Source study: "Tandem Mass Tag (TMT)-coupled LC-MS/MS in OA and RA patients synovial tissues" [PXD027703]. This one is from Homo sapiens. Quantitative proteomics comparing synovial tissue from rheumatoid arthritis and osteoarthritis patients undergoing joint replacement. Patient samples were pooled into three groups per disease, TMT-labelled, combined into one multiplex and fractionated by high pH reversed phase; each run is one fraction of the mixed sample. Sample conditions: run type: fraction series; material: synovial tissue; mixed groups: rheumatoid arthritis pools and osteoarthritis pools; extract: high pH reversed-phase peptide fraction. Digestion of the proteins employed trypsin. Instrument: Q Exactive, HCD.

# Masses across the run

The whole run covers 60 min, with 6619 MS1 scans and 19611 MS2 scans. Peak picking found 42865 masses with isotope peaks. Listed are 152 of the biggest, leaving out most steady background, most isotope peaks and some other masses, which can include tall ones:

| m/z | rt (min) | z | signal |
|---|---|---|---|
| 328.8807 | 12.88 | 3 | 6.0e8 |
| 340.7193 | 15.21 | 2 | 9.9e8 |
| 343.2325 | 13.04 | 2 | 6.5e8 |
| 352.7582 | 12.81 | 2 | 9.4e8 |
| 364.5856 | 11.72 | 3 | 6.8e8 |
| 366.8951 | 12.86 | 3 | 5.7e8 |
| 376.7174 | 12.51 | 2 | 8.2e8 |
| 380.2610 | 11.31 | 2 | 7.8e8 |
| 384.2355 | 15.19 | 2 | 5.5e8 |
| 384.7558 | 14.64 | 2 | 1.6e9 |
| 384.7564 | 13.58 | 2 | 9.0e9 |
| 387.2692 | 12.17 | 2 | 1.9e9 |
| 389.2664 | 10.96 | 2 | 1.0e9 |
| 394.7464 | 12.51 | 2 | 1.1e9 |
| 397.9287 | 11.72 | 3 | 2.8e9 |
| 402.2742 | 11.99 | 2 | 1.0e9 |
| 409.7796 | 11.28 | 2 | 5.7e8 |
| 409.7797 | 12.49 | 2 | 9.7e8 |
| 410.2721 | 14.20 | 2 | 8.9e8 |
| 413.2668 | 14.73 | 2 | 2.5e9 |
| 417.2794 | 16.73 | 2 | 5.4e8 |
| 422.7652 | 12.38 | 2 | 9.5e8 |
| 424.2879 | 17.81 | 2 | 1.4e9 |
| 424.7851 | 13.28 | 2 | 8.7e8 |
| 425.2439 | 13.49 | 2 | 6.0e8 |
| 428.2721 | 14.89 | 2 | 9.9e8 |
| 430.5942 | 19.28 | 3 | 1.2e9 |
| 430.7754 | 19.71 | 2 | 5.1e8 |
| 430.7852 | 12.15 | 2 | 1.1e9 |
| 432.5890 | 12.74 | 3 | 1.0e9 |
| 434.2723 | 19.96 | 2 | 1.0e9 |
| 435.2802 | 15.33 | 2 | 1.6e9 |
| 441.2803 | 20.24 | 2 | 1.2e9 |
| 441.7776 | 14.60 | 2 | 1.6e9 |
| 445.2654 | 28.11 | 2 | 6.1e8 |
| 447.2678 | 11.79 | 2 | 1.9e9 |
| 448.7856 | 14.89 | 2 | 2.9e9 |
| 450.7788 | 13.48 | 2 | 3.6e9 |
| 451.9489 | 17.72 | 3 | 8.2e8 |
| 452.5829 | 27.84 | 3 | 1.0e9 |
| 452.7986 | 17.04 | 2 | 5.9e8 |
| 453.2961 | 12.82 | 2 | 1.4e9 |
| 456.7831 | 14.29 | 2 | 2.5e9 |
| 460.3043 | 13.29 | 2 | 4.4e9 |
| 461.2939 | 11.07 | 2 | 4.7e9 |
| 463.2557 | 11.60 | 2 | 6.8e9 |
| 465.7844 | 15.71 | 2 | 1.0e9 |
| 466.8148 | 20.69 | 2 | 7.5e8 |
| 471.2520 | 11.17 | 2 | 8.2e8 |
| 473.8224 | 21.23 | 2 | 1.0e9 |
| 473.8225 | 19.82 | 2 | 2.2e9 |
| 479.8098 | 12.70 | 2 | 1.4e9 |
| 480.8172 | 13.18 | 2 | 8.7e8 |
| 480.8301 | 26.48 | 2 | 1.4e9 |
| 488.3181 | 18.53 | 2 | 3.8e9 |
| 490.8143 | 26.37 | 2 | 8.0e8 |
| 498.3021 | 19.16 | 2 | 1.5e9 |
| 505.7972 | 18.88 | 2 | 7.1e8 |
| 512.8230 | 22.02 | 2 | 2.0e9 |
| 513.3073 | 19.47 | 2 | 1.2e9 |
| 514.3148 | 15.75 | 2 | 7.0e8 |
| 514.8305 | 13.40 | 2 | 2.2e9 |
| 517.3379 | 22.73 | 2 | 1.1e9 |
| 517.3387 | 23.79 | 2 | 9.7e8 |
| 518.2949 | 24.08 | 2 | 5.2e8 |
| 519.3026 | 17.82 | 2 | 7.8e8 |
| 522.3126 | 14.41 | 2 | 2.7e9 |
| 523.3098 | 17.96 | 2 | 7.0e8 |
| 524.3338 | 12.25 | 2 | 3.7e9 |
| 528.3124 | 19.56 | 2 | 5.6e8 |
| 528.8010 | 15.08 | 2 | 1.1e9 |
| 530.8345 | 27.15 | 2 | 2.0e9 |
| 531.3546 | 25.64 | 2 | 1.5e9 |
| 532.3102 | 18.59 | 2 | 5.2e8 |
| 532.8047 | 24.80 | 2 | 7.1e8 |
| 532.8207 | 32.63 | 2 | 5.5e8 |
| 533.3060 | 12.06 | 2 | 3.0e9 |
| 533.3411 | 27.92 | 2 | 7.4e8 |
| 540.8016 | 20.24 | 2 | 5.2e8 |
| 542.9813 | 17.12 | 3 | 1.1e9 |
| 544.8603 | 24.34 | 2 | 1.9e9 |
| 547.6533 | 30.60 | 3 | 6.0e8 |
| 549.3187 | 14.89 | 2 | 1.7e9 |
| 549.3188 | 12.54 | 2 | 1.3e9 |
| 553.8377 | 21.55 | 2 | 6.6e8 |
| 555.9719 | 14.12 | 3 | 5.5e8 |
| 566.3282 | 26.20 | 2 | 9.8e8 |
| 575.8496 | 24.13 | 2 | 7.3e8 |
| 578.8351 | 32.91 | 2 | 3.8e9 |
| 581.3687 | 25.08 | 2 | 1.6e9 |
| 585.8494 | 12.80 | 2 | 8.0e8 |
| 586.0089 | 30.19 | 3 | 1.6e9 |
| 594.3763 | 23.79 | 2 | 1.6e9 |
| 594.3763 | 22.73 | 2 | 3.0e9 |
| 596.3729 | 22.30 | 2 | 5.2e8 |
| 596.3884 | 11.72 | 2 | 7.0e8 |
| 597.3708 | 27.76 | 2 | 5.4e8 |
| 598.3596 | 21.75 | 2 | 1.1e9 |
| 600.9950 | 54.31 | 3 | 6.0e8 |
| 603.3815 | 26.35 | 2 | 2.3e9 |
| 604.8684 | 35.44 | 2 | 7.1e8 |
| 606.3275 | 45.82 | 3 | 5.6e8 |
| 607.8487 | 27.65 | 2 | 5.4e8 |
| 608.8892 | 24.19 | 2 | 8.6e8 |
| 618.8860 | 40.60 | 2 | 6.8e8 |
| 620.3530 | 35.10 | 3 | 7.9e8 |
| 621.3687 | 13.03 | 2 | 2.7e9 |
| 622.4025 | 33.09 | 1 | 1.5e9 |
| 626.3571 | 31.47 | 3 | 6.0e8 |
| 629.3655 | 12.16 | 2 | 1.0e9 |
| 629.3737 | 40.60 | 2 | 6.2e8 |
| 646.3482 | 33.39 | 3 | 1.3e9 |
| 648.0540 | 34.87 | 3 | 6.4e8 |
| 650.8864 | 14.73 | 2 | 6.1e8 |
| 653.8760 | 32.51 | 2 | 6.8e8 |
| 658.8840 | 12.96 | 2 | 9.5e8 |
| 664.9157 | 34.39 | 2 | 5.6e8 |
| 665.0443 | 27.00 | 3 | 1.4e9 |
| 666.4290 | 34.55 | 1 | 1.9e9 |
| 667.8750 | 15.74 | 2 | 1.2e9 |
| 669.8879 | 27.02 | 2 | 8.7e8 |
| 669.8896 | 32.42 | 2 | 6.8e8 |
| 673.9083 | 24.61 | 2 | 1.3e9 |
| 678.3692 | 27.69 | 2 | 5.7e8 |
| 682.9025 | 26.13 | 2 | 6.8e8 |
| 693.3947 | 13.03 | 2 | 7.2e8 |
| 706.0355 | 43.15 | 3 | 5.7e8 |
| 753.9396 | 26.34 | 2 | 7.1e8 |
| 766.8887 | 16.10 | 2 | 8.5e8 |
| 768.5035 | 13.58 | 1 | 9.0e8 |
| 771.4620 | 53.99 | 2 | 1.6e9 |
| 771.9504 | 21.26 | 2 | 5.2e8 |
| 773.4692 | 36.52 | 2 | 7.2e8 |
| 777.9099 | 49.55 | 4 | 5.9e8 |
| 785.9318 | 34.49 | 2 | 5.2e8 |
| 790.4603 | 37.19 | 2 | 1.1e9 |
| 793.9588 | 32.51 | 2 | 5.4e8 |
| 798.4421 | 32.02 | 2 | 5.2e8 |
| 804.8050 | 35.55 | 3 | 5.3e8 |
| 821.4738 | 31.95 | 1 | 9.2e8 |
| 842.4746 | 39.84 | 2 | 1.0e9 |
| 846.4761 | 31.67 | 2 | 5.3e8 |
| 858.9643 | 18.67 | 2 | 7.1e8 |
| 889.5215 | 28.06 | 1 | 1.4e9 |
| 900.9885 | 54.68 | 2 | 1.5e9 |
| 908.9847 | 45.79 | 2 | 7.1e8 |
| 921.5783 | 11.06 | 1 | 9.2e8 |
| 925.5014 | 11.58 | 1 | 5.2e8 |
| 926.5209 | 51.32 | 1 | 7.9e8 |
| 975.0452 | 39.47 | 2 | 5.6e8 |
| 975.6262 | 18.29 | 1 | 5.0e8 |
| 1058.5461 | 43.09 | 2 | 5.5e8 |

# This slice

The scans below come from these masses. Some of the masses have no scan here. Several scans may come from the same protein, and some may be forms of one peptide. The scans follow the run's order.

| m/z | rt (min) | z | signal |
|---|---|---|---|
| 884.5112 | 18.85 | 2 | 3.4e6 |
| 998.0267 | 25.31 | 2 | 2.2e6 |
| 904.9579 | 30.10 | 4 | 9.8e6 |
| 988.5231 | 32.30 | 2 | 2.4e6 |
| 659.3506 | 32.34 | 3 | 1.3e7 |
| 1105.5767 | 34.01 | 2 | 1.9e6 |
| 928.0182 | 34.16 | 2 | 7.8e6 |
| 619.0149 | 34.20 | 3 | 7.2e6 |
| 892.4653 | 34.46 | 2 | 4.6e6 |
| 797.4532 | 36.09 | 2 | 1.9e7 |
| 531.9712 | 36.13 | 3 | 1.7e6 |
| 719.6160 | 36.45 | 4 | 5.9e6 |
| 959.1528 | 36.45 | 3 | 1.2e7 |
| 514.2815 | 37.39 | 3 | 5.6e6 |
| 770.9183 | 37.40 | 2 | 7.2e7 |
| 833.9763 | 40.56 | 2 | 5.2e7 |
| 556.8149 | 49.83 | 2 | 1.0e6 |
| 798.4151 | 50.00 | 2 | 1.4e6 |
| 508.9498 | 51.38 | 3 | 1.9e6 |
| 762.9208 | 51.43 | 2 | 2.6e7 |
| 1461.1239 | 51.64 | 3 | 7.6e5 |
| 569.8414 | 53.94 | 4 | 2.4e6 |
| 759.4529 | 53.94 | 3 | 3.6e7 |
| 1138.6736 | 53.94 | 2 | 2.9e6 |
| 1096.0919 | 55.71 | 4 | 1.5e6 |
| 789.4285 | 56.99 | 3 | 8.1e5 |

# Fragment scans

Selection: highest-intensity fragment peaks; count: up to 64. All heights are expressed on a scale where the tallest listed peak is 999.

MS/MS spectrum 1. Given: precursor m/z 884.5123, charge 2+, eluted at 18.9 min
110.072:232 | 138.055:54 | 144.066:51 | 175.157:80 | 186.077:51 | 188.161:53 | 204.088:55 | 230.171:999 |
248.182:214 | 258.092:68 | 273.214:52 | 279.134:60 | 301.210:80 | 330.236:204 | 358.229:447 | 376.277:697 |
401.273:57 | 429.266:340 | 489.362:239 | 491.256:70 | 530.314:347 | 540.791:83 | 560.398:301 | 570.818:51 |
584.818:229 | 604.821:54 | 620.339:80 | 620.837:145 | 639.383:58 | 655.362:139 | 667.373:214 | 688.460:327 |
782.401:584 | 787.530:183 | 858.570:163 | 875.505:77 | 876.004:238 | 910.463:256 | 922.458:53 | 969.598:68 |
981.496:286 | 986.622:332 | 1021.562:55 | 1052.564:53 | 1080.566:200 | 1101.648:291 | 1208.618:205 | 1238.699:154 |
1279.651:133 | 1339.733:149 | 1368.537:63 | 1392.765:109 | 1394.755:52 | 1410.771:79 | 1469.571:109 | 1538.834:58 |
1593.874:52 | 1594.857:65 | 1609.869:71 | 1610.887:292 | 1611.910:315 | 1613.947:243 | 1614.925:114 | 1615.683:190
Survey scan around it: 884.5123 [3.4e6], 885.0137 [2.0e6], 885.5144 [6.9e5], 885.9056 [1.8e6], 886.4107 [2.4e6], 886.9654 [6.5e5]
Possible identities:
  [TMT6plex]-QATHDQAVQALK[TMT6plex] 99%
From: Beta-2-syntrophin (SNTB2, Q13425)
Fragment ions: y_1 +K[TMT6plex] (376.277); y_2 +L (489.362); y_3 +A (560.398); y_4 +Q (688.460); y_5 +V (787.530); y_6 +A (858.570); y_7 +Q (986.622); y_8 +D (1101.648); y_9 +H (1238.699); y_10 +T (1339.733); y_11 +A (1410.771); b_1 +[TMT6plex]-Q (358.229); b_2 +A (429.266); b_3 +T (530.314); b_4 +H (667.373); b_5 +D (782.401); b_6 +Q (910.463); b_7 +A (981.496); b_7^2 (491.256); b_8 +V (1080.566); b_8^2 (540.791); b_9 +Q (1208.618); b_9^2 (604.821); b_10 +A (1279.651); b_11 +L (1392.765); y_7-17 (969.598); a_1 (330.236); a_2 (401.273); a_4 (639.383); a_8 (1052.564); parent-18^2 (875.505); parent-17^2 (876.004); imm(H) (110.072); intact tag (230.171)

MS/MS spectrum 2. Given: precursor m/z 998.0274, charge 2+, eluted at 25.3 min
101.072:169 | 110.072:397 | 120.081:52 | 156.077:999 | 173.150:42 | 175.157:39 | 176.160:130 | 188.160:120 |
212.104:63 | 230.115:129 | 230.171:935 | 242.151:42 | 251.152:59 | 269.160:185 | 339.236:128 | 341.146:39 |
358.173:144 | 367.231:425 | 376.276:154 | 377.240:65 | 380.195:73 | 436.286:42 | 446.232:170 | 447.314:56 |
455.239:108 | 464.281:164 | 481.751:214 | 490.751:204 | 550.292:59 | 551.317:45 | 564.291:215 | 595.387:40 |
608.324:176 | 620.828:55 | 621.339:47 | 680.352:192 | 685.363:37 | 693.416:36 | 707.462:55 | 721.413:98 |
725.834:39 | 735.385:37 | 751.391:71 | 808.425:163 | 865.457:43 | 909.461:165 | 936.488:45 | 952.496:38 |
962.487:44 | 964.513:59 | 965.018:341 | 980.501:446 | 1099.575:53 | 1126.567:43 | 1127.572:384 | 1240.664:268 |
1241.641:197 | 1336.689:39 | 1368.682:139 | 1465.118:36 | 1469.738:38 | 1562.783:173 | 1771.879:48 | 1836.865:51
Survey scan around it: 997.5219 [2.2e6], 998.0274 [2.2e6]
Possible identities:
  [TMT6plex]-HPESNTAGM[Oxidation]DIFAK[TMT6plex] at M+3 55%
  something unlisted 45%
From: Chloride intracellular channel protein 4 (CLIC4, Q9Y696), if the peptide is right
Fragment ions: y_1 +K[TMT6plex] (376.276); y_2 +A (447.314); y_4 +IF (707.462); b_1 +[TMT6plex]-H (367.231); b_2 +P (464.281); b_4 +ES (680.352); y_6-17 (952.496); a_1 (339.236); a_2 (436.286); parent-64^2 (964.513); imm(H) (110.072); imm(F) (120.081); intact tag (230.171); parent-64^2 iso1 (965.018)

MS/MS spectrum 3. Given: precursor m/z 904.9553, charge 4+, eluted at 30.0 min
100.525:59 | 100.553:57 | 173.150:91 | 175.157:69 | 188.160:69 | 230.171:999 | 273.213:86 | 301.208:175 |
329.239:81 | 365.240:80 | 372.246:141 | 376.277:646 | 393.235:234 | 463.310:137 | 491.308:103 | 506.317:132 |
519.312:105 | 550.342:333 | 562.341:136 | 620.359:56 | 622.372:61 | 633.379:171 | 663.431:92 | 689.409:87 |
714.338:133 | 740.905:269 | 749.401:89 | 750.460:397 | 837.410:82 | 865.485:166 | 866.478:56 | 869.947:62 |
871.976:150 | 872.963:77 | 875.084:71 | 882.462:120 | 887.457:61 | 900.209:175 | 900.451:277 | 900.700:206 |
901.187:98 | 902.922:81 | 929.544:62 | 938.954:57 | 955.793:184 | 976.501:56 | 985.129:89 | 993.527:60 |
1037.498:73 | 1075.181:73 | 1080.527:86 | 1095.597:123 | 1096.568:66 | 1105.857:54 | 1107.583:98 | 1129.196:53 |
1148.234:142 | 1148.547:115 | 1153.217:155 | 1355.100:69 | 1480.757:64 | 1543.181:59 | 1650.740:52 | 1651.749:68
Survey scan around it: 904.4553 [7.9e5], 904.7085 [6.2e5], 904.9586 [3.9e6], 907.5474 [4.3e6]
Possible identities:
  [TMT6plex]-EMTGIWRYLTNAYSRDEFTNTC[Carbamidomethyl]PSDK[TMT6plex] at M+3 35%
  something unlisted 65%
From: Chloride intracellular channel protein 4 (CLIC4, Q9Y696), if the peptide is right
Fragment ions: y_1 +K[TMT6plex] (376.277); y_2 +D (491.308); y_10^2 (714.338); b_10 (1480.757); b_10^2 (740.905); intact tag (230.171)

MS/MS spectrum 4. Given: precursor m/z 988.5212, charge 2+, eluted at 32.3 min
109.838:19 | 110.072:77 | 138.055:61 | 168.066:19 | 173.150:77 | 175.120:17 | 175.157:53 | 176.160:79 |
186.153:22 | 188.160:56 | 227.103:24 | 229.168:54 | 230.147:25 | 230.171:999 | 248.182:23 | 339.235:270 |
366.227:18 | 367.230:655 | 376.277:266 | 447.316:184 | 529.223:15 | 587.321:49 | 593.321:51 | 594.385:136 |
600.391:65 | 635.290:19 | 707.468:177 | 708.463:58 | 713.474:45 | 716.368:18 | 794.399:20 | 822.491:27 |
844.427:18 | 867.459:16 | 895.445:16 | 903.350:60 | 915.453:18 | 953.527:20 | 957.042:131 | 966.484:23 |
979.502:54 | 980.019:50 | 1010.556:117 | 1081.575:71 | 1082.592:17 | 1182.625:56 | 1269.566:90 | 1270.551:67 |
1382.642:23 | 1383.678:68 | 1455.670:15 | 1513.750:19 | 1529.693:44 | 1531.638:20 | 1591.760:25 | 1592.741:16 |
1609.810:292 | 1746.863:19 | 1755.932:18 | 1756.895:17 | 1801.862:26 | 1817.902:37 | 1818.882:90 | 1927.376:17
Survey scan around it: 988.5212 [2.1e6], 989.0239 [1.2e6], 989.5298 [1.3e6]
Possible identities:
  [TMT6plex]-HPESNTAGMDIFAK[TMT6plex] 99%
From: Chloride intracellular channel protein 4 (CLIC4, Q9Y696)
Fragment ions: y_1 +K[TMT6plex] (376.277); y_2 +A (447.316); y_3 +F (594.385); y_4 +I (707.468); y_5 +D (822.491); y_6 +M (953.527); y_7 +G (1010.556); y_8 +A (1081.575); y_9 +T (1182.625); y_13 (1609.810); b_1 +[TMT6plex]-H (367.230); b_3 +PE (593.321); b_5 +SN (794.399); b_6 +T (895.445); b_7 +A (966.484); b_10 +GMD (1269.566); b_10^2 (635.290); b_11 +I (1382.642); a_1 (339.235); parent-18^2 (979.502); parent-17^2 (980.019); int(PE) (227.103); int(PESNT) (529.223); imm(H) (110.072); intact tag (230.171)

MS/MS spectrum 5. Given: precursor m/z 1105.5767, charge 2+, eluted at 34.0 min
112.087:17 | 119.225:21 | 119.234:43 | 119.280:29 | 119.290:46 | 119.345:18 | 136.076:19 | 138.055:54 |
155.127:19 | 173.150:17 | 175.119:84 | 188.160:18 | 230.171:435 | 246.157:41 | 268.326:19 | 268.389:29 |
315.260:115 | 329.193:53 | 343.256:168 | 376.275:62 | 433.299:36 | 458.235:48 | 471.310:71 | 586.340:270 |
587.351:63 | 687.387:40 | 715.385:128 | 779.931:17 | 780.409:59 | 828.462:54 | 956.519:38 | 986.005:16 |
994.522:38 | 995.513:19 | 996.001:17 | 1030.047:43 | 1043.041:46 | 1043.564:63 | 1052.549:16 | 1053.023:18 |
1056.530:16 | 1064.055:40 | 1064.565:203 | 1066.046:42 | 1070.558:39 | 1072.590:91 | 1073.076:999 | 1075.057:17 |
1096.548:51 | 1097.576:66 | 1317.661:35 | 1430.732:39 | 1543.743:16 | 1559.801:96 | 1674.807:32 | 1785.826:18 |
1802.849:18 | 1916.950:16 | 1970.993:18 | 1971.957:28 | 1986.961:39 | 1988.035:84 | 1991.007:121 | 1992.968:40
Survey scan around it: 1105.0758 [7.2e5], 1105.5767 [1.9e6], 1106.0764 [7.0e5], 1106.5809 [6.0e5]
Possible identities:
  [TMT6plex]-LQDEIQNMK[TMT6plex]EEM[Oxidation]AR at M+1 80%
  [TMT6plex]-LQDEIQNM[Oxidation]K[TMT6plex]EEMAR at M+1 20%
Same sequence; the site is what is uncertain.
From: Vimentin (VIM, P08670)
Fragment ions, assuming the first: y_1 +R (175.119); y_2 +A (246.157); b_1 +[TMT6plex]-L (343.256); b_2 +Q (471.310); b_3 +D (586.340); b_4 +E (715.385); b_5 +I (828.462); b_6 +Q (956.519); b_7 +N (1070.558); b_9^2 +MK[TMT6plex] (779.931); y_3-64 (329.193); y_4-64 (458.235); y_11-64 (1559.801); b_7-18 (1052.549); a_1 (315.260); a_4 (687.387); parent-64^2 (1073.076); parent-17^2 (1096.548); imm(R-17) (112.087); intact tag (230.171)

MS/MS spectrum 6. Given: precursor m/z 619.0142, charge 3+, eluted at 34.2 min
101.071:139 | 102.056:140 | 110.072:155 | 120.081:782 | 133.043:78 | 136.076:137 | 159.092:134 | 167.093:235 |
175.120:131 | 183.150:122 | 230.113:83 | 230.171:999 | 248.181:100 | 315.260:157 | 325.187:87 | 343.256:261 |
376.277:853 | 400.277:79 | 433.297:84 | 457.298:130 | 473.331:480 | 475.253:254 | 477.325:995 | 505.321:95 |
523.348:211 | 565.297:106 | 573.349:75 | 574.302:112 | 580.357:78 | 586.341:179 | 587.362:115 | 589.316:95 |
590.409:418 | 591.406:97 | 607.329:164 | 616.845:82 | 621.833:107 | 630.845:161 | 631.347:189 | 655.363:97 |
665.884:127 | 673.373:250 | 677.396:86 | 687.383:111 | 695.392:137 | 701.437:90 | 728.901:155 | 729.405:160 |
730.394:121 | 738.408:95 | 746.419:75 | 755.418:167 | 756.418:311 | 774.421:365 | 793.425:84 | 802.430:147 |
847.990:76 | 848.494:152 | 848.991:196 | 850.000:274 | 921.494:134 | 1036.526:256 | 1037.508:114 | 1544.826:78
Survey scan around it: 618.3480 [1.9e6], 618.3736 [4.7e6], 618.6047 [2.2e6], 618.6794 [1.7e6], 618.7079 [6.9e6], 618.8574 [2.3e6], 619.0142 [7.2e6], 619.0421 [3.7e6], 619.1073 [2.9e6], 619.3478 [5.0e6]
Possible identities:
  [TMT6plex]-LNESTFDTQITK[TMT6plex] 99%
From: DNA-dependent protein kinase catalytic subunit (PRKDC, P78527)
Fragment ions: y_1 +K[TMT6plex] (376.277); y_2 +T (477.325); y_3 +I (590.409); b_1 +[TMT6plex]-L (343.256); b_2 +N (457.298); b_3 +E (586.341); b_4 +S (673.373); b_5 +T (774.421); b_6 +F (921.494); b_7 +D (1036.526); y_4-17 (701.437); b_4-18 (655.363); b_5-18 (756.418); a_1 (315.260); int(TQ) (230.113); imm(Q) (101.071); imm(E) (102.056); imm(F) (120.081); intact tag (230.171)

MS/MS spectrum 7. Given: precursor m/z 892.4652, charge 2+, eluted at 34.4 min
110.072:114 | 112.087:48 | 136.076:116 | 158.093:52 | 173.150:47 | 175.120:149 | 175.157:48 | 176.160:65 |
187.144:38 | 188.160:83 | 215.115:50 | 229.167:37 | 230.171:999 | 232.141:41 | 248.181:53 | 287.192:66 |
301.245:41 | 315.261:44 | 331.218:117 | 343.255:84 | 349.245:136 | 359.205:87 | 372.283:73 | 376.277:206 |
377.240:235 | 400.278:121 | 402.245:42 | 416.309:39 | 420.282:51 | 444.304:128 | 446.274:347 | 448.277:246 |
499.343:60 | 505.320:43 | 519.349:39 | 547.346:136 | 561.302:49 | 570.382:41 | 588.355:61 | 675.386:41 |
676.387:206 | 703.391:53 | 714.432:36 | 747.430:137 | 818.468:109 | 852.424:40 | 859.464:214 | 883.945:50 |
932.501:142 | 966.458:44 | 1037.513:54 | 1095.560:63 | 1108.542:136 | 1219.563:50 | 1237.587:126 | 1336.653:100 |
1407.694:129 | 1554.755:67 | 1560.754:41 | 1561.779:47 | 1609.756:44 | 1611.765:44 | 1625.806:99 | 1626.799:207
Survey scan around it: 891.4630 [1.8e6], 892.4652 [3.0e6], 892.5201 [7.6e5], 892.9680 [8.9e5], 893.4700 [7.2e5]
Possible identities:
  [TMT6plex]-FAVEAANYQDTIGR 99%
From: Vimentin (VIM, P08670)
Fragment ions: y_1 +R (175.120); y_2 +G (232.141); y_4 +TI (446.274); y_5 +D (561.302); y_7 +YQ (852.424); y_8 +N (966.458); y_9 +A (1037.513); y_10 +A (1108.542); y_11 +E (1237.587); y_12 +V (1336.653); y_13 +A (1407.694); b_1 +[TMT6plex]-F (377.240); b_2 +A (448.277); b_3 +V (547.346); b_4 +E (676.387); b_5 +A (747.430); b_6 +A (818.468); b_7 +N (932.501); y_1-17 (158.093); y_2-17 (215.115); a_1 (349.245); a_2 (420.282); a_3 (519.349); parent-17^2 (883.945); imm(R-17) (112.087); imm(Y) (136.076); intact tag (230.171)

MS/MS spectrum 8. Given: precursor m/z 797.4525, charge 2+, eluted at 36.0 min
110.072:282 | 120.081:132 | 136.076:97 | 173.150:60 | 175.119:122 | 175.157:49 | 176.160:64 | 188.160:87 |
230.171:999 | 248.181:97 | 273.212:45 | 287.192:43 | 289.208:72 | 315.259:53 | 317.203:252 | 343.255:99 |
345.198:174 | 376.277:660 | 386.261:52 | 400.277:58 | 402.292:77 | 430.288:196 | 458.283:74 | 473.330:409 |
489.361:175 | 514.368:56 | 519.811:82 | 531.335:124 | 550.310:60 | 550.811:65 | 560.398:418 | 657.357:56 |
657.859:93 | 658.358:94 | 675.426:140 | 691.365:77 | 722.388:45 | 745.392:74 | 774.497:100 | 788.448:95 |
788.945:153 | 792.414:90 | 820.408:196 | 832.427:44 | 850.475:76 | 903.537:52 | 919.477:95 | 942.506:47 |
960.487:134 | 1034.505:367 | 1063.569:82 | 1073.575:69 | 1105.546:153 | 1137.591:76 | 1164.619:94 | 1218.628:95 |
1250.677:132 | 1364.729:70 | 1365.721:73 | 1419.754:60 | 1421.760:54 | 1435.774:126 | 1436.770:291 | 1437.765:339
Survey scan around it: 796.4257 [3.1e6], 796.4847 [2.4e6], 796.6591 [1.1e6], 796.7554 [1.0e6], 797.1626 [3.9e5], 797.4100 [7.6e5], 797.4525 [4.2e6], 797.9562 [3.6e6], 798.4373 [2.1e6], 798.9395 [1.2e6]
Possible identities:
  [TMT6plex]-SLTC[Carbamidomethyl]EVDALK[TMT6plex] 99%
From: Vimentin (VIM, P08670)
Fragment ions: y_1 +K[TMT6plex] (376.277); y_2 +L (489.361); y_3 +A (560.398); y_4 +D (675.426); y_5 +V (774.497); y_6 +E (903.537); y_7 +C[Carbamidomethyl] (1063.569); y_8 +T (1164.619); b_1 +[TMT6plex]-S (317.203); b_2 +L (430.288); b_3 +T (531.335); b_4 +C[Carbamidomethyl] (691.365); b_5 +E (820.408); b_6 +V (919.477); b_7 +D (1034.505); b_8 +A (1105.546); b_9 +L (1218.628); a_1 (289.208); a_2 (402.292); a_5 (792.414); parent-18^2 (788.448); parent-17^2 (788.945); intact tag (230.171)

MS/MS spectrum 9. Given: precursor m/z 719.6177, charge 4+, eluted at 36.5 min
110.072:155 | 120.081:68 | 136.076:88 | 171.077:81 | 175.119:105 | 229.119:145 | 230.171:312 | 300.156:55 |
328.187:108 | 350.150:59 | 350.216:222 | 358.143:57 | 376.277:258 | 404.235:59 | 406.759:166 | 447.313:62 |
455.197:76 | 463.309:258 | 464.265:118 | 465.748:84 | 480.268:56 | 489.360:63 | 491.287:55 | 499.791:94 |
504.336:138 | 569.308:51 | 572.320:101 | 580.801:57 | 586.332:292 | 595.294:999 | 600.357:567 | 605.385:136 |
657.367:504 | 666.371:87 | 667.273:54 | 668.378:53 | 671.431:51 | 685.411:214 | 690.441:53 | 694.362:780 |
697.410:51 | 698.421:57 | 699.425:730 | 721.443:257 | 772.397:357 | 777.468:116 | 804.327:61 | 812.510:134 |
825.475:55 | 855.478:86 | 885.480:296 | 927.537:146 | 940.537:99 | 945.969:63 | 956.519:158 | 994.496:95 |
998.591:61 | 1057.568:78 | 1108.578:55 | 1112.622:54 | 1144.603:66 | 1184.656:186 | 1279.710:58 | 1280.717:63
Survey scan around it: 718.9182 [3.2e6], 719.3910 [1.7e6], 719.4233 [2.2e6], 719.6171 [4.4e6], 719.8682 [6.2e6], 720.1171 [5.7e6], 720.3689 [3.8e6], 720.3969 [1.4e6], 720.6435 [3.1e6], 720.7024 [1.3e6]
Possible identities:
  [TMT6plex]-SYDVPPPPMEPDHPFYSNISK[TMT6plex] 99%
From: Phosphoglycerate mutase 1 (PGAM1, P18669) (or a close relative)
Fragment ions: y_1 +K[TMT6plex] (376.277); y_2 +S (463.309); y_4 +NI (690.441); y_5 +S (777.468); y_6 +Y (940.537); y_8 +PF (1184.656); y_14^2 (945.969); y_15^2 +P (994.496); b_2 +[TMT6plex]-SY (480.268); b_3 +D (595.294); b_4 +V (694.362); a_4 (666.371); int(PDH) (350.150); int(PME) (358.143); int(PPME) (455.197); int(PPMEPD) (667.273); imm(H) (110.072); imm(F) (120.081); imm(Y) (136.076); intact tag (230.171)

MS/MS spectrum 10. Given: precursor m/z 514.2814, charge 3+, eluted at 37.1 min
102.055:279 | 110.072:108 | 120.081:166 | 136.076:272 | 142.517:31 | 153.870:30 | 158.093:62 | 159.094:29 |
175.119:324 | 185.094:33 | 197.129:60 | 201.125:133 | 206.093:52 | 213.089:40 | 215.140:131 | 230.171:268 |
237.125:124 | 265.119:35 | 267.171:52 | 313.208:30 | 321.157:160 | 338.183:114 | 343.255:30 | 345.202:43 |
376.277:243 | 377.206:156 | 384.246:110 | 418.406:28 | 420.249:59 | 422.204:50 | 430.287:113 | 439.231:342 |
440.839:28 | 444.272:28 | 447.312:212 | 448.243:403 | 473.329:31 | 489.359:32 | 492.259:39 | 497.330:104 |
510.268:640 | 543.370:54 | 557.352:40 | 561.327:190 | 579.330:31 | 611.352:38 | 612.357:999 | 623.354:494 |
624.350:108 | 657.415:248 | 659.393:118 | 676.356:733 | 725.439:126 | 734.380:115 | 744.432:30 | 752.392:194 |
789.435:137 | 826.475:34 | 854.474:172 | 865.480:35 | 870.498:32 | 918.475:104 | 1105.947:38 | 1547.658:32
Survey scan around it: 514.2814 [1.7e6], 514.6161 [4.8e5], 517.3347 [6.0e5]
Possible identities:
  [TMT6plex]-M[Oxidation]ALDIEIATYR 99%
From: Vimentin (VIM, P08670) (or a close relative)
Fragment ions: y_1 +R (175.119); y_2 +Y (338.183); y_3 +T (439.231); y_4 +A (510.268); y_5 +I (623.354); y_6 +E (752.392); y_7 +I (865.480); b_1 +[TMT6plex]-M[Oxidation] (377.206); b_2 +A (448.243); b_3 +L (561.327); b_4 +D (676.356); b_5 +I (789.435); b_6 +E (918.475); y_1-17 (158.093); y_2-17 (321.157); y_3-17 (422.204); y_4-18 (492.259); y_6-18 (734.380); b_2-64 (384.246); b_3-64 (497.330); b_4-64 (612.357); b_5-64 (725.439); a_2 (420.249); int(TY-28) (237.125); int(TY) (265.119); imm(E) (102.055); imm(Y) (136.076); intact tag (230.171)

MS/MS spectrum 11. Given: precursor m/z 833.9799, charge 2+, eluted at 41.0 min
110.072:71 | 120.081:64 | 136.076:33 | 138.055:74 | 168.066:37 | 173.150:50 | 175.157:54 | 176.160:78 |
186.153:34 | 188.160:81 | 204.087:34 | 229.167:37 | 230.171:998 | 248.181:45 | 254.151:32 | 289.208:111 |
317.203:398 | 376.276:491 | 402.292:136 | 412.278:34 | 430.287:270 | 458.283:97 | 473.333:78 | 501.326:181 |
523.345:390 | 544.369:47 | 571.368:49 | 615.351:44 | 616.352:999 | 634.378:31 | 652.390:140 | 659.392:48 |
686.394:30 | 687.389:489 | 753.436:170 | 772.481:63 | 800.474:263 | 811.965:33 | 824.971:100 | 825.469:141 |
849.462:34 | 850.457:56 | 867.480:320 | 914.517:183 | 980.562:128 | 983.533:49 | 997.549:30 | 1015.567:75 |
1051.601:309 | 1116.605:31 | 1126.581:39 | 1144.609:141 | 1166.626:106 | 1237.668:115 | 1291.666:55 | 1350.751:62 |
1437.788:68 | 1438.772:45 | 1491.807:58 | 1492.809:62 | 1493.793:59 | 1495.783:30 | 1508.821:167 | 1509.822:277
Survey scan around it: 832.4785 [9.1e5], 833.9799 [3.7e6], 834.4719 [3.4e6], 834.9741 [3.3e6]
Possible identities:
  [TMT6plex]-SLADAINTEFK[TMT6plex] 99%
From: Vimentin (VIM, P08670)
Fragment ions: y_1 +K[TMT6plex] (376.276); y_2 +F (523.345); y_3 +E (652.390); y_4 +T (753.436); y_5 +N (867.480); y_6 +I (980.562); y_7 +A (1051.601); y_8 +D (1166.626); y_9 +A (1237.668); y_10 +L (1350.751); b_1 +[TMT6plex]-S (317.203); b_2 +L (430.287); b_3 +A (501.326); b_4 +D (616.352); b_5 +A (687.389); b_6 +I (800.474); b_7 +N (914.517); b_8 +T (1015.567); b_9 +E (1144.609); b_10 +F (1291.666); y_3-18 (634.378); y_5-18 (849.462); y_5-17 (850.457); b_2-18 (412.278); b_8-18 (997.549); a_1 (289.208); a_2 (402.292); a_3 (473.333); a_5 (659.392); a_6 (772.481); parent-18^2 (824.971); parent-17^2 (825.469); imm(F) (120.081); intact tag (230.171)

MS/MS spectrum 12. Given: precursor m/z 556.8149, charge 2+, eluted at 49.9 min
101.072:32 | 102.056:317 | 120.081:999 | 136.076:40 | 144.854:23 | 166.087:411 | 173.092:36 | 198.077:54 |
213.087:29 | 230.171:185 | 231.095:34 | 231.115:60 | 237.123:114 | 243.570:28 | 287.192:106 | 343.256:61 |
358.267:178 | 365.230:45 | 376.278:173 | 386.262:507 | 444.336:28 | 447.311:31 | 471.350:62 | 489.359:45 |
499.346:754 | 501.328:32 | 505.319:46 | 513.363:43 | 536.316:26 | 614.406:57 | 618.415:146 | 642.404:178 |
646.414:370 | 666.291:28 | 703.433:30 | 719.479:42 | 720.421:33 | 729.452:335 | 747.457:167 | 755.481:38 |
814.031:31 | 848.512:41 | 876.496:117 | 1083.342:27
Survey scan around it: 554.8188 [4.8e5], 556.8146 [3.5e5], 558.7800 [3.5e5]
Possible identities:
  [TMT6plex]-GVIFTEAF 99%
From: E3 UFM1-protein ligase 1 (UFL1, O94874)
Fragment ions: y_1 +F (166.087); y_2 +A (237.123); b_1 +[TMT6plex]-G (287.192); b_2 +V (386.262); b_3 +I (499.346); b_4 +F (646.414); b_5 +T (747.457); b_6 +E (876.496); b_5-18 (729.452); a_2 (358.267); a_3 (471.350); a_4 (618.415); a_6 (848.512); imm(E) (102.056); imm(F) (120.081); intact tag (230.171)

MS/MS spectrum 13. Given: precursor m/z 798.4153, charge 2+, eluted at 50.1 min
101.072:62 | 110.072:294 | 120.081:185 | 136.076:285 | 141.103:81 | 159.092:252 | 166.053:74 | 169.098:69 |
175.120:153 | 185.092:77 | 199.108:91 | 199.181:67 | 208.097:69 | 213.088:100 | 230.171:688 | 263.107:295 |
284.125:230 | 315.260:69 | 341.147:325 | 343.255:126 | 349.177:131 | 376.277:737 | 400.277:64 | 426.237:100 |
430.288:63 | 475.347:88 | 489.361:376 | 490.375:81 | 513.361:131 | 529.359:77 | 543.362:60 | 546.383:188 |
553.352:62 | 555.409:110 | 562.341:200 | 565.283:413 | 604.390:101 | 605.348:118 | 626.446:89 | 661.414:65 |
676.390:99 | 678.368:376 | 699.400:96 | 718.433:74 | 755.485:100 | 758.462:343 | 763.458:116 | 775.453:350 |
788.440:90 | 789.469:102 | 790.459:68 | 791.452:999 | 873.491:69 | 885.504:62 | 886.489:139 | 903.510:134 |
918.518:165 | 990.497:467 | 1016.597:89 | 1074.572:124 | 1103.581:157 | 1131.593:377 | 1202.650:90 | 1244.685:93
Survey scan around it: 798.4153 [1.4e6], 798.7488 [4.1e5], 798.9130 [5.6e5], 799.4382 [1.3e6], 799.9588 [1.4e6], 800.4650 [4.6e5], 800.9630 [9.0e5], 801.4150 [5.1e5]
Possible identities:
  [TMT6plex]-FLDALELSQSPM[Oxidation] 50%
  something unlisted 50%
From: DNA-dependent protein kinase catalytic subunit (PRKDC, P78527), if the peptide is right
Fragment ions: y_1 +M[Oxidation] (166.053); y_2 +P (263.107); b_3 +[TMT6plex]-FLD (605.348); b_4 +A (676.390); b_5 +L (789.469); b_6 +E (918.518); y_2-64 (199.108); imm(Q) (101.072); imm(F) (120.081); intact tag (230.171)

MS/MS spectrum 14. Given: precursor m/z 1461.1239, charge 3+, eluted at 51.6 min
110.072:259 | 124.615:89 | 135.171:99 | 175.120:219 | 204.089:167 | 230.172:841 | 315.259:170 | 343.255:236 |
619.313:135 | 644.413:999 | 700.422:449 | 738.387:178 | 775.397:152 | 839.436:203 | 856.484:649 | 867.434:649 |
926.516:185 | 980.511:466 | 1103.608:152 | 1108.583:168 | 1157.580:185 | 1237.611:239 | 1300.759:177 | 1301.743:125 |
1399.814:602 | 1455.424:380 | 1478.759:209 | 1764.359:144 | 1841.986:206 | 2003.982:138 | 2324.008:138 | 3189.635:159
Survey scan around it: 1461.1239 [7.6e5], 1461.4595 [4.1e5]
Possible identities:
  [TMT6plex]-LHEEEIQELQAQIQEQHVQIDVDVSK[TMT6plex]PDLTAALR 90%
From: Vimentin (VIM, P08670)
Fragment ions: y_1 +R (175.120); y_6 (644.413); y_8 +PD (856.484); y_10 +SK[TMT6plex] (1300.759); y_11 +V (1399.814); y_11^2 (700.422); y_18^2 (1103.608); b_1 +[TMT6plex]-L (343.255); b_4 +HEE (738.387); b_5 +E (867.434); b_6 +I (980.511); b_7 +Q (1108.583); b_8 +E (1237.611); b_8^2 (619.313); b_10 +LQ (1478.759); b_11^2 +A (775.397); b_12^2 +Q (839.436); a_1 (315.259); parent-17^3 (1455.424); imm(H) (110.072)

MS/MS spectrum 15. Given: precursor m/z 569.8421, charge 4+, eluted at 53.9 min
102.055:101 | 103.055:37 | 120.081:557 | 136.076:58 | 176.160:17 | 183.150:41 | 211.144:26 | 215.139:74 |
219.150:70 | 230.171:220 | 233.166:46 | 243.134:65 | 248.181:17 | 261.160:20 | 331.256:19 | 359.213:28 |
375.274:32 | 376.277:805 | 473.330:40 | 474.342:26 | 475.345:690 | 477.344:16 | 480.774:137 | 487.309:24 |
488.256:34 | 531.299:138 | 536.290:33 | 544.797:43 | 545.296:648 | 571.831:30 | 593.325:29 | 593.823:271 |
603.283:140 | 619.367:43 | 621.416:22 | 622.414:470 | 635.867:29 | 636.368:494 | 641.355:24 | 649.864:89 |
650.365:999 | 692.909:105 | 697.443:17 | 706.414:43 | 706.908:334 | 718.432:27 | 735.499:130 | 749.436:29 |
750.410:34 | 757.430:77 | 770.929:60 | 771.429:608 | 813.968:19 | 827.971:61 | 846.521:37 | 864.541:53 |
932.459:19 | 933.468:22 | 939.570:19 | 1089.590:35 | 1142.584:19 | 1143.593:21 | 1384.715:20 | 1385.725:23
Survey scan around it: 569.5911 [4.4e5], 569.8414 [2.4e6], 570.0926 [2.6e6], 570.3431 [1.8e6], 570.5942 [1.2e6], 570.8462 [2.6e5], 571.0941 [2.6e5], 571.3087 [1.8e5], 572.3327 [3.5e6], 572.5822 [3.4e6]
Possible identities:
  [TMT6plex]-EEDK[TMT6plex]EPLIELFVK[TMT6plex] 99%
From: Chloride intracellular channel protein 4 (CLIC4, Q9Y696)
Fragment ions: y_1 +K[TMT6plex] (376.277); y_2 +V (475.345); y_3 +F (622.414); y_4 +L (735.499); y_5 +E (864.541); b_1 +[TMT6plex]-E (359.213); b_2 +E (488.256); b_3 +D (603.283); b_4^2 +K[TMT6plex] (480.774); b_5 +E (1089.590); b_5^2 (545.296); b_6^2 +P (593.823); b_7^2 +L (650.365); b_8^2 +I (706.908); b_9^2 +E (771.429); b_10^2 +L (827.971); b_5-18^2 (536.290); b_7-18^2 (641.355); int(PL-28) (183.150); int(PL) (211.144); int(IE-28) (215.139); int(LF-28) (233.166); int(IE) (243.134); int(LF) (261.160); int(K[TMT6plex]E) (487.309); int(K[TMT6plex]EPL) (697.443); imm(E) (102.055); imm(F) (120.081); intact tag (230.171)

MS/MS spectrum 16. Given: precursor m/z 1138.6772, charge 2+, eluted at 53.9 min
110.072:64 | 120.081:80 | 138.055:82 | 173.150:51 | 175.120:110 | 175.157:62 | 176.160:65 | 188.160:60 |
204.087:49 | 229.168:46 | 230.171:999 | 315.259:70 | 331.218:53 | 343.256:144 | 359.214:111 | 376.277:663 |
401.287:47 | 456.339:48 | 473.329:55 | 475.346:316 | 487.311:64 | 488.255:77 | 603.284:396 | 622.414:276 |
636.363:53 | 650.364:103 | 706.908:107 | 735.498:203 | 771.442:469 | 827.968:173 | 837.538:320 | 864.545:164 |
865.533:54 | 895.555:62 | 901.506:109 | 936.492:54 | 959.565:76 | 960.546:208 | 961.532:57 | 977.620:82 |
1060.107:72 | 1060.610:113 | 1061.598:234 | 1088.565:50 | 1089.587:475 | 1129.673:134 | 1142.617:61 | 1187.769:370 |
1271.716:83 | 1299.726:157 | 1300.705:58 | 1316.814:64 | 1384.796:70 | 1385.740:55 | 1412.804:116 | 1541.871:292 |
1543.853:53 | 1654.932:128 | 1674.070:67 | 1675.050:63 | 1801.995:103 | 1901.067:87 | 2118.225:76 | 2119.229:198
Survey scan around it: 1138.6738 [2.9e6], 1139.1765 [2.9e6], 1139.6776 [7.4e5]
Same neutral mass as scan 15, in a different charge state and at about the same time. The peaks in common include scan 15's b_7^2, b_8^2, b_10^2, y_1, y_2, y_3, y_4 and y_5.
Possible identities:
  [TMT6plex]-EEDK[TMT6plex]EPLIELFVK[TMT6plex] 99%
From: Chloride intracellular channel protein 4 (CLIC4, Q9Y696)
Fragment ions: y_1 +K[TMT6plex] (376.277); y_2 +V (475.346); y_3 +F (622.414); y_4 +L (735.498); y_5 +E (864.545); y_6 +I (977.620); y_8 +PL (1187.769); y_9 +E (1316.814); y_10 +K[TMT6plex] (1674.070); y_10^2 (837.538); y_12^2 +ED (959.565); b_1 +[TMT6plex]-E (359.214); b_2 +E (488.255); b_3 +D (603.284); b_4 +K[TMT6plex] (960.546); b_5 +E (1089.587); b_7 +PL (1299.726); b_7^2 (650.364); b_8 +I (1412.804); b_8^2 (706.908); b_9 +E (1541.871); b_10 +L (1654.932); b_10^2 (827.968); b_11 +F (1801.995); b_11^2 (901.506); b_12 +V (1901.067); a_1 (331.218); a_5 (1061.598); parent-18^2 (1129.673); int(K[TMT6plex]E) (487.311); imm(F) (120.081); intact tag (230.171)

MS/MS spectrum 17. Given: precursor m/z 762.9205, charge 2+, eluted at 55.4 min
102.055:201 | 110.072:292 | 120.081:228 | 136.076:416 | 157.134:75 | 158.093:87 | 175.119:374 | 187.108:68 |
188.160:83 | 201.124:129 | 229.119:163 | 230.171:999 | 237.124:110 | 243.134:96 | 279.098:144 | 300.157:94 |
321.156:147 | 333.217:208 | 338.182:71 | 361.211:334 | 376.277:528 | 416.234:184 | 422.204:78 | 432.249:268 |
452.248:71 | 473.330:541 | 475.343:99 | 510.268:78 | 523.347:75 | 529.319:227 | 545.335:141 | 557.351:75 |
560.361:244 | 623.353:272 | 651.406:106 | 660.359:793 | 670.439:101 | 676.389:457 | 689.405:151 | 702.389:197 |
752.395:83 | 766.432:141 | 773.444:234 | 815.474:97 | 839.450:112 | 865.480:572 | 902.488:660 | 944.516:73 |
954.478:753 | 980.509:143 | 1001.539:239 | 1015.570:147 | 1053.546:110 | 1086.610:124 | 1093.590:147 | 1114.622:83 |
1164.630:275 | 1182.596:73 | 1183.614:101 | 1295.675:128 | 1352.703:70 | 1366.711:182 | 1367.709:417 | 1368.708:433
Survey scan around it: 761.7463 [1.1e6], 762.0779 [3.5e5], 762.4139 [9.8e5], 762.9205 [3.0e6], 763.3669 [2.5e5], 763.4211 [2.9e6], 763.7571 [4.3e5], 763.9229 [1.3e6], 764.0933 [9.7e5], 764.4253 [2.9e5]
Relative to scan 10, the neutral mass is about 16.00 Da lighter. The peaks in common include that scan's y_1, y_2, y_4, y_5, y_6 and y_7. Shifted by that mass: that scan's b_1 to 361.211, b_2 to 432.249, b_3 to 545.335, b_4 to 660.359, b_5 to 773.444.
Possible identities:
  [TMT6plex]-MALDIEIATYR 99%
From: Vimentin (VIM, P08670) (or a close relative)
Fragment ions: y_1 +R (175.119); y_2 +Y (338.182); y_4 +AT (510.268); y_5 +I (623.353); y_6 +E (752.395); y_7 +I (865.480); y_8 +D (980.509); y_9 +L (1093.590); y_10 +A (1164.630); b_1 +[TMT6plex]-M (361.211); b_2 +A (432.249); b_3 +L (545.335); b_4 +D (660.359); b_5 +I (773.444); b_6 +E (902.488); b_7 +I (1015.570); b_8 +A (1086.610); y_1-17 (158.093); y_2-17 (321.156); y_3-17 (422.204); a_1 (333.217); int(ALD) (300.157); imm(E) (102.055); imm(Y) (136.076); intact tag (230.171)

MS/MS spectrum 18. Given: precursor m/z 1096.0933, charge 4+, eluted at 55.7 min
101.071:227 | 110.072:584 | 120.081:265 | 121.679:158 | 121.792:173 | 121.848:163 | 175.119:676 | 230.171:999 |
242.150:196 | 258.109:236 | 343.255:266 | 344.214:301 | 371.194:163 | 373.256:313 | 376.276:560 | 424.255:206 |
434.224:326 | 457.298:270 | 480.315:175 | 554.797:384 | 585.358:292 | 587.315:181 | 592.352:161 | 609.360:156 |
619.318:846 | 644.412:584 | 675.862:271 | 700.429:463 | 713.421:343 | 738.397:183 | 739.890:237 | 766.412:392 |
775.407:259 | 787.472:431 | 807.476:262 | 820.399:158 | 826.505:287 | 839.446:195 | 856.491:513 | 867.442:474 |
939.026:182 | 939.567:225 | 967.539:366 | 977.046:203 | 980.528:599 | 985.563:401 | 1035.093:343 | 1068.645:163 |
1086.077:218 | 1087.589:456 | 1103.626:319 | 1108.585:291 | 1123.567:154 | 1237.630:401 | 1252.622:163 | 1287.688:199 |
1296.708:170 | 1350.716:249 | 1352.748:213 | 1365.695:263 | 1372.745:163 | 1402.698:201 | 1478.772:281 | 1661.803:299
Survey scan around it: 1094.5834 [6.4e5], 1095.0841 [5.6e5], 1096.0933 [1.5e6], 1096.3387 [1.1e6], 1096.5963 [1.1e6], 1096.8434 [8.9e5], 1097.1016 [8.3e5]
The same neutral mass as scan 14, in a different charge state, but 4 min later. Recurring here: scan 14's b_10, b_11^2, b_12^2, y_1, y_6, y_8, y_11^2 and y_18^2.
Possible identities:
  [TMT6plex]-LHEEEIQELQAQIQEQHVQIDVDVSK[TMT6plex]PDLTAALR 99%
From: Vimentin (VIM, P08670)
Fragment ions: y_1 +R (175.119); y_6 (644.412); y_8 +PD (856.491); y_11^2 +VSK[TMT6plex] (700.429); y_13^2 +VD (807.476); y_16^2 +QID (985.563); y_17^2 +V (1035.093); y_18^2 +H (1103.626); y_22^2 (1352.748); b_1 +[TMT6plex]-L (343.255); b_2 +H (480.315); b_3 +E (609.360); b_4 +E (738.397); b_5 +E (867.442); b_5^2 (434.224); b_6 +I (980.528); b_7 +Q (1108.585); b_7^2 (554.797); b_8 +E (1237.630); b_8^2 (619.318); b_9 +L (1350.716); b_9^2 (675.862); b_10 +Q (1478.772); b_10^2 (739.890); b_11^2 +A (775.407); b_12^2 +Q (839.446); y_16-17^2 (977.046); y_21-17^2 (1287.688); int(IQ) (242.150); int(QE) (258.109); int(EIQ) (371.194); imm(Q) (101.071); imm(H) (110.072); intact tag (230.171)

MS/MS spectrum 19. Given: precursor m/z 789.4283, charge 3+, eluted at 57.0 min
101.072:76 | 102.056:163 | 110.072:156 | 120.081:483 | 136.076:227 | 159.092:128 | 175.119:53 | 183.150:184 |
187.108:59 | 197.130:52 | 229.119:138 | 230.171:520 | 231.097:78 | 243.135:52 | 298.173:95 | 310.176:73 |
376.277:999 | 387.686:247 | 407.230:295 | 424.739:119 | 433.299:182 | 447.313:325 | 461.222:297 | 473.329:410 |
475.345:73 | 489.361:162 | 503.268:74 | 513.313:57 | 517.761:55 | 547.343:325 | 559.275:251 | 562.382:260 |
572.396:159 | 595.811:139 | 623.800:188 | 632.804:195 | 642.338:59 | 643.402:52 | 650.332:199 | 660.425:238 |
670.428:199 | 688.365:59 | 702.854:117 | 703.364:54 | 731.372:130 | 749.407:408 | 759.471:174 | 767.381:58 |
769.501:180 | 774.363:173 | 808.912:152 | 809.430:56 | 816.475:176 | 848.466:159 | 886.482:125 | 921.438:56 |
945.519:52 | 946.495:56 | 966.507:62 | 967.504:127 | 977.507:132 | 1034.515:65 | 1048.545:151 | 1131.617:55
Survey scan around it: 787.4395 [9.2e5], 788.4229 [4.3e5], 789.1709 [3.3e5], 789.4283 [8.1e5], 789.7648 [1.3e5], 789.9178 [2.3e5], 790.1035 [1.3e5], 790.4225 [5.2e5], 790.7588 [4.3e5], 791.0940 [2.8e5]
Possible identities:
  [TMT6plex]-EHYDFLTELTEVLNGK[TMT6plex] 99%
From: Metalloreductase STEAP4 (STEAP4, Q687X5)
Fragment ions: y_1 +K[TMT6plex] (376.277); y_2 +G (433.299); y_3 +N (547.343); y_4 +L (660.425); b_4 (774.363); b_4^2 (387.686); b_5 +F (921.438); b_5^2 (461.222); b_6 +L (1034.515); b_6^2 (517.761); b_8^2 +TE (632.804); b_14^2 (967.504); y_4-17 (643.402); b_7-18^2 (559.275); b_8-18^2 (623.800); imm(E) (102.056); imm(H) (110.072); imm(F) (120.081); imm(Y) (136.076); intact tag (230.171)

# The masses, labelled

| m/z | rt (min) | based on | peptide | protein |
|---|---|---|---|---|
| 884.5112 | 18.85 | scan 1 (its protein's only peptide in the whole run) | [TMT6plex]-QATHDQAVQALK[TMT6plex] | SNTB2 (rests on one peptide) |
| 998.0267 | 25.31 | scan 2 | [TMT6plex]-HPESNTAGM[Oxidation]DIFAK[TMT6plex] at M+3 (uncertain) | CLIC4, if the peptide is right |
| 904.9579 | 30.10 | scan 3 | [TMT6plex]-EMTGIWRYLTNAYSRDEFTNTC[Carbamidomethyl]PSDK[TMT6plex] at M+3 (only a guess) | CLIC4, if the peptide is right |
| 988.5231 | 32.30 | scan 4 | [TMT6plex]-HPESNTAGMDIFAK[TMT6plex] | CLIC4 |
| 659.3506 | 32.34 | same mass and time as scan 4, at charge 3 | [TMT6plex]-HPESNTAGMDIFAK[TMT6plex] | CLIC4 |
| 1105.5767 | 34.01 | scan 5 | [TMT6plex]-LQDEIQNMK[TMT6plex]EEM[Oxidation]AR at M+1 (site uncertain) | VIM |
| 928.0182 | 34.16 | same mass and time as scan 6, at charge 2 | [TMT6plex]-LNESTFDTQITK[TMT6plex] | PRKDC |
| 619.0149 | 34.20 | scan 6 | [TMT6plex]-LNESTFDTQITK[TMT6plex] | PRKDC |
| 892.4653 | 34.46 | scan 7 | [TMT6plex]-FAVEAANYQDTIGR | VIM |
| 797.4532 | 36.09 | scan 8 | [TMT6plex]-SLTC[Carbamidomethyl]EVDALK[TMT6plex] | VIM |
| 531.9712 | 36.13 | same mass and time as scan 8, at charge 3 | [TMT6plex]-SLTC[Carbamidomethyl]EVDALK[TMT6plex] | VIM |
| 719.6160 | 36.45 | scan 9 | [TMT6plex]-SYDVPPPPMEPDHPFYSNISK[TMT6plex] | PGAM1 (or a close relative) |
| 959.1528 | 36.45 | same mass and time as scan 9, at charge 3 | [TMT6plex]-SYDVPPPPMEPDHPFYSNISK[TMT6plex] | PGAM1 (or a close relative) |
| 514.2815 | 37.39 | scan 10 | [TMT6plex]-M[Oxidation]ALDIEIATYR | VIM (or a close relative) |
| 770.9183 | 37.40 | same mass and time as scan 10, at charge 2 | [TMT6plex]-M[Oxidation]ALDIEIATYR | VIM (or a close relative) |
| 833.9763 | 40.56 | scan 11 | [TMT6plex]-SLADAINTEFK[TMT6plex] | VIM |
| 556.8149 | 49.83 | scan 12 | [TMT6plex]-GVIFTEAF | UFL1 |
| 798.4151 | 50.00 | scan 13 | [TMT6plex]-FLDALELSQSPM[Oxidation] (uncertain) | PRKDC, if the peptide is right |
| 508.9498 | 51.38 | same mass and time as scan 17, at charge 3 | [TMT6plex]-MALDIEIATYR | VIM (or a close relative) |
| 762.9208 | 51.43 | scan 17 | [TMT6plex]-MALDIEIATYR | VIM (or a close relative) |
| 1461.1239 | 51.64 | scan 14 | [TMT6plex]-LHEEEIQELQAQIQEQHVQIDVDVSK[TMT6plex]PDLTAALR | VIM |
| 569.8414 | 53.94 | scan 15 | [TMT6plex]-EEDK[TMT6plex]EPLIELFVK[TMT6plex] | CLIC4 |
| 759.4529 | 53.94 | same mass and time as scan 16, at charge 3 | [TMT6plex]-EEDK[TMT6plex]EPLIELFVK[TMT6plex] | CLIC4 |
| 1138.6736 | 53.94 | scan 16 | [TMT6plex]-EEDK[TMT6plex]EPLIELFVK[TMT6plex] | CLIC4 |
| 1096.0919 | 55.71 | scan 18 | [TMT6plex]-LHEEEIQELQAQIQEQHVQIDVDVSK[TMT6plex]PDLTAALR | VIM |
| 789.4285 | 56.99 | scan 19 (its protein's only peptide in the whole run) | [TMT6plex]-EHYDFLTELTEVLNGK[TMT6plex] | STEAP4 (rests on one peptide) |

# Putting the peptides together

- Scans 4, 15 and 16: 2 peptides of Chloride intracellular channel protein 4 (CLIC4, Q9Y696). These scans cover residues 12-24 and 111-124 of its 253 residues. Scans 2 and 3 may belong here too.
- Scans 5, 7, 8, 10, 11, 14, 17 and 18: 6 peptides of Vimentin (VIM, P08670). These scans cover residues 87-97, 237-270, 325-334, 351-378 and 391-401 of its 466 residues. 1 of the peptides could also come from a close relative.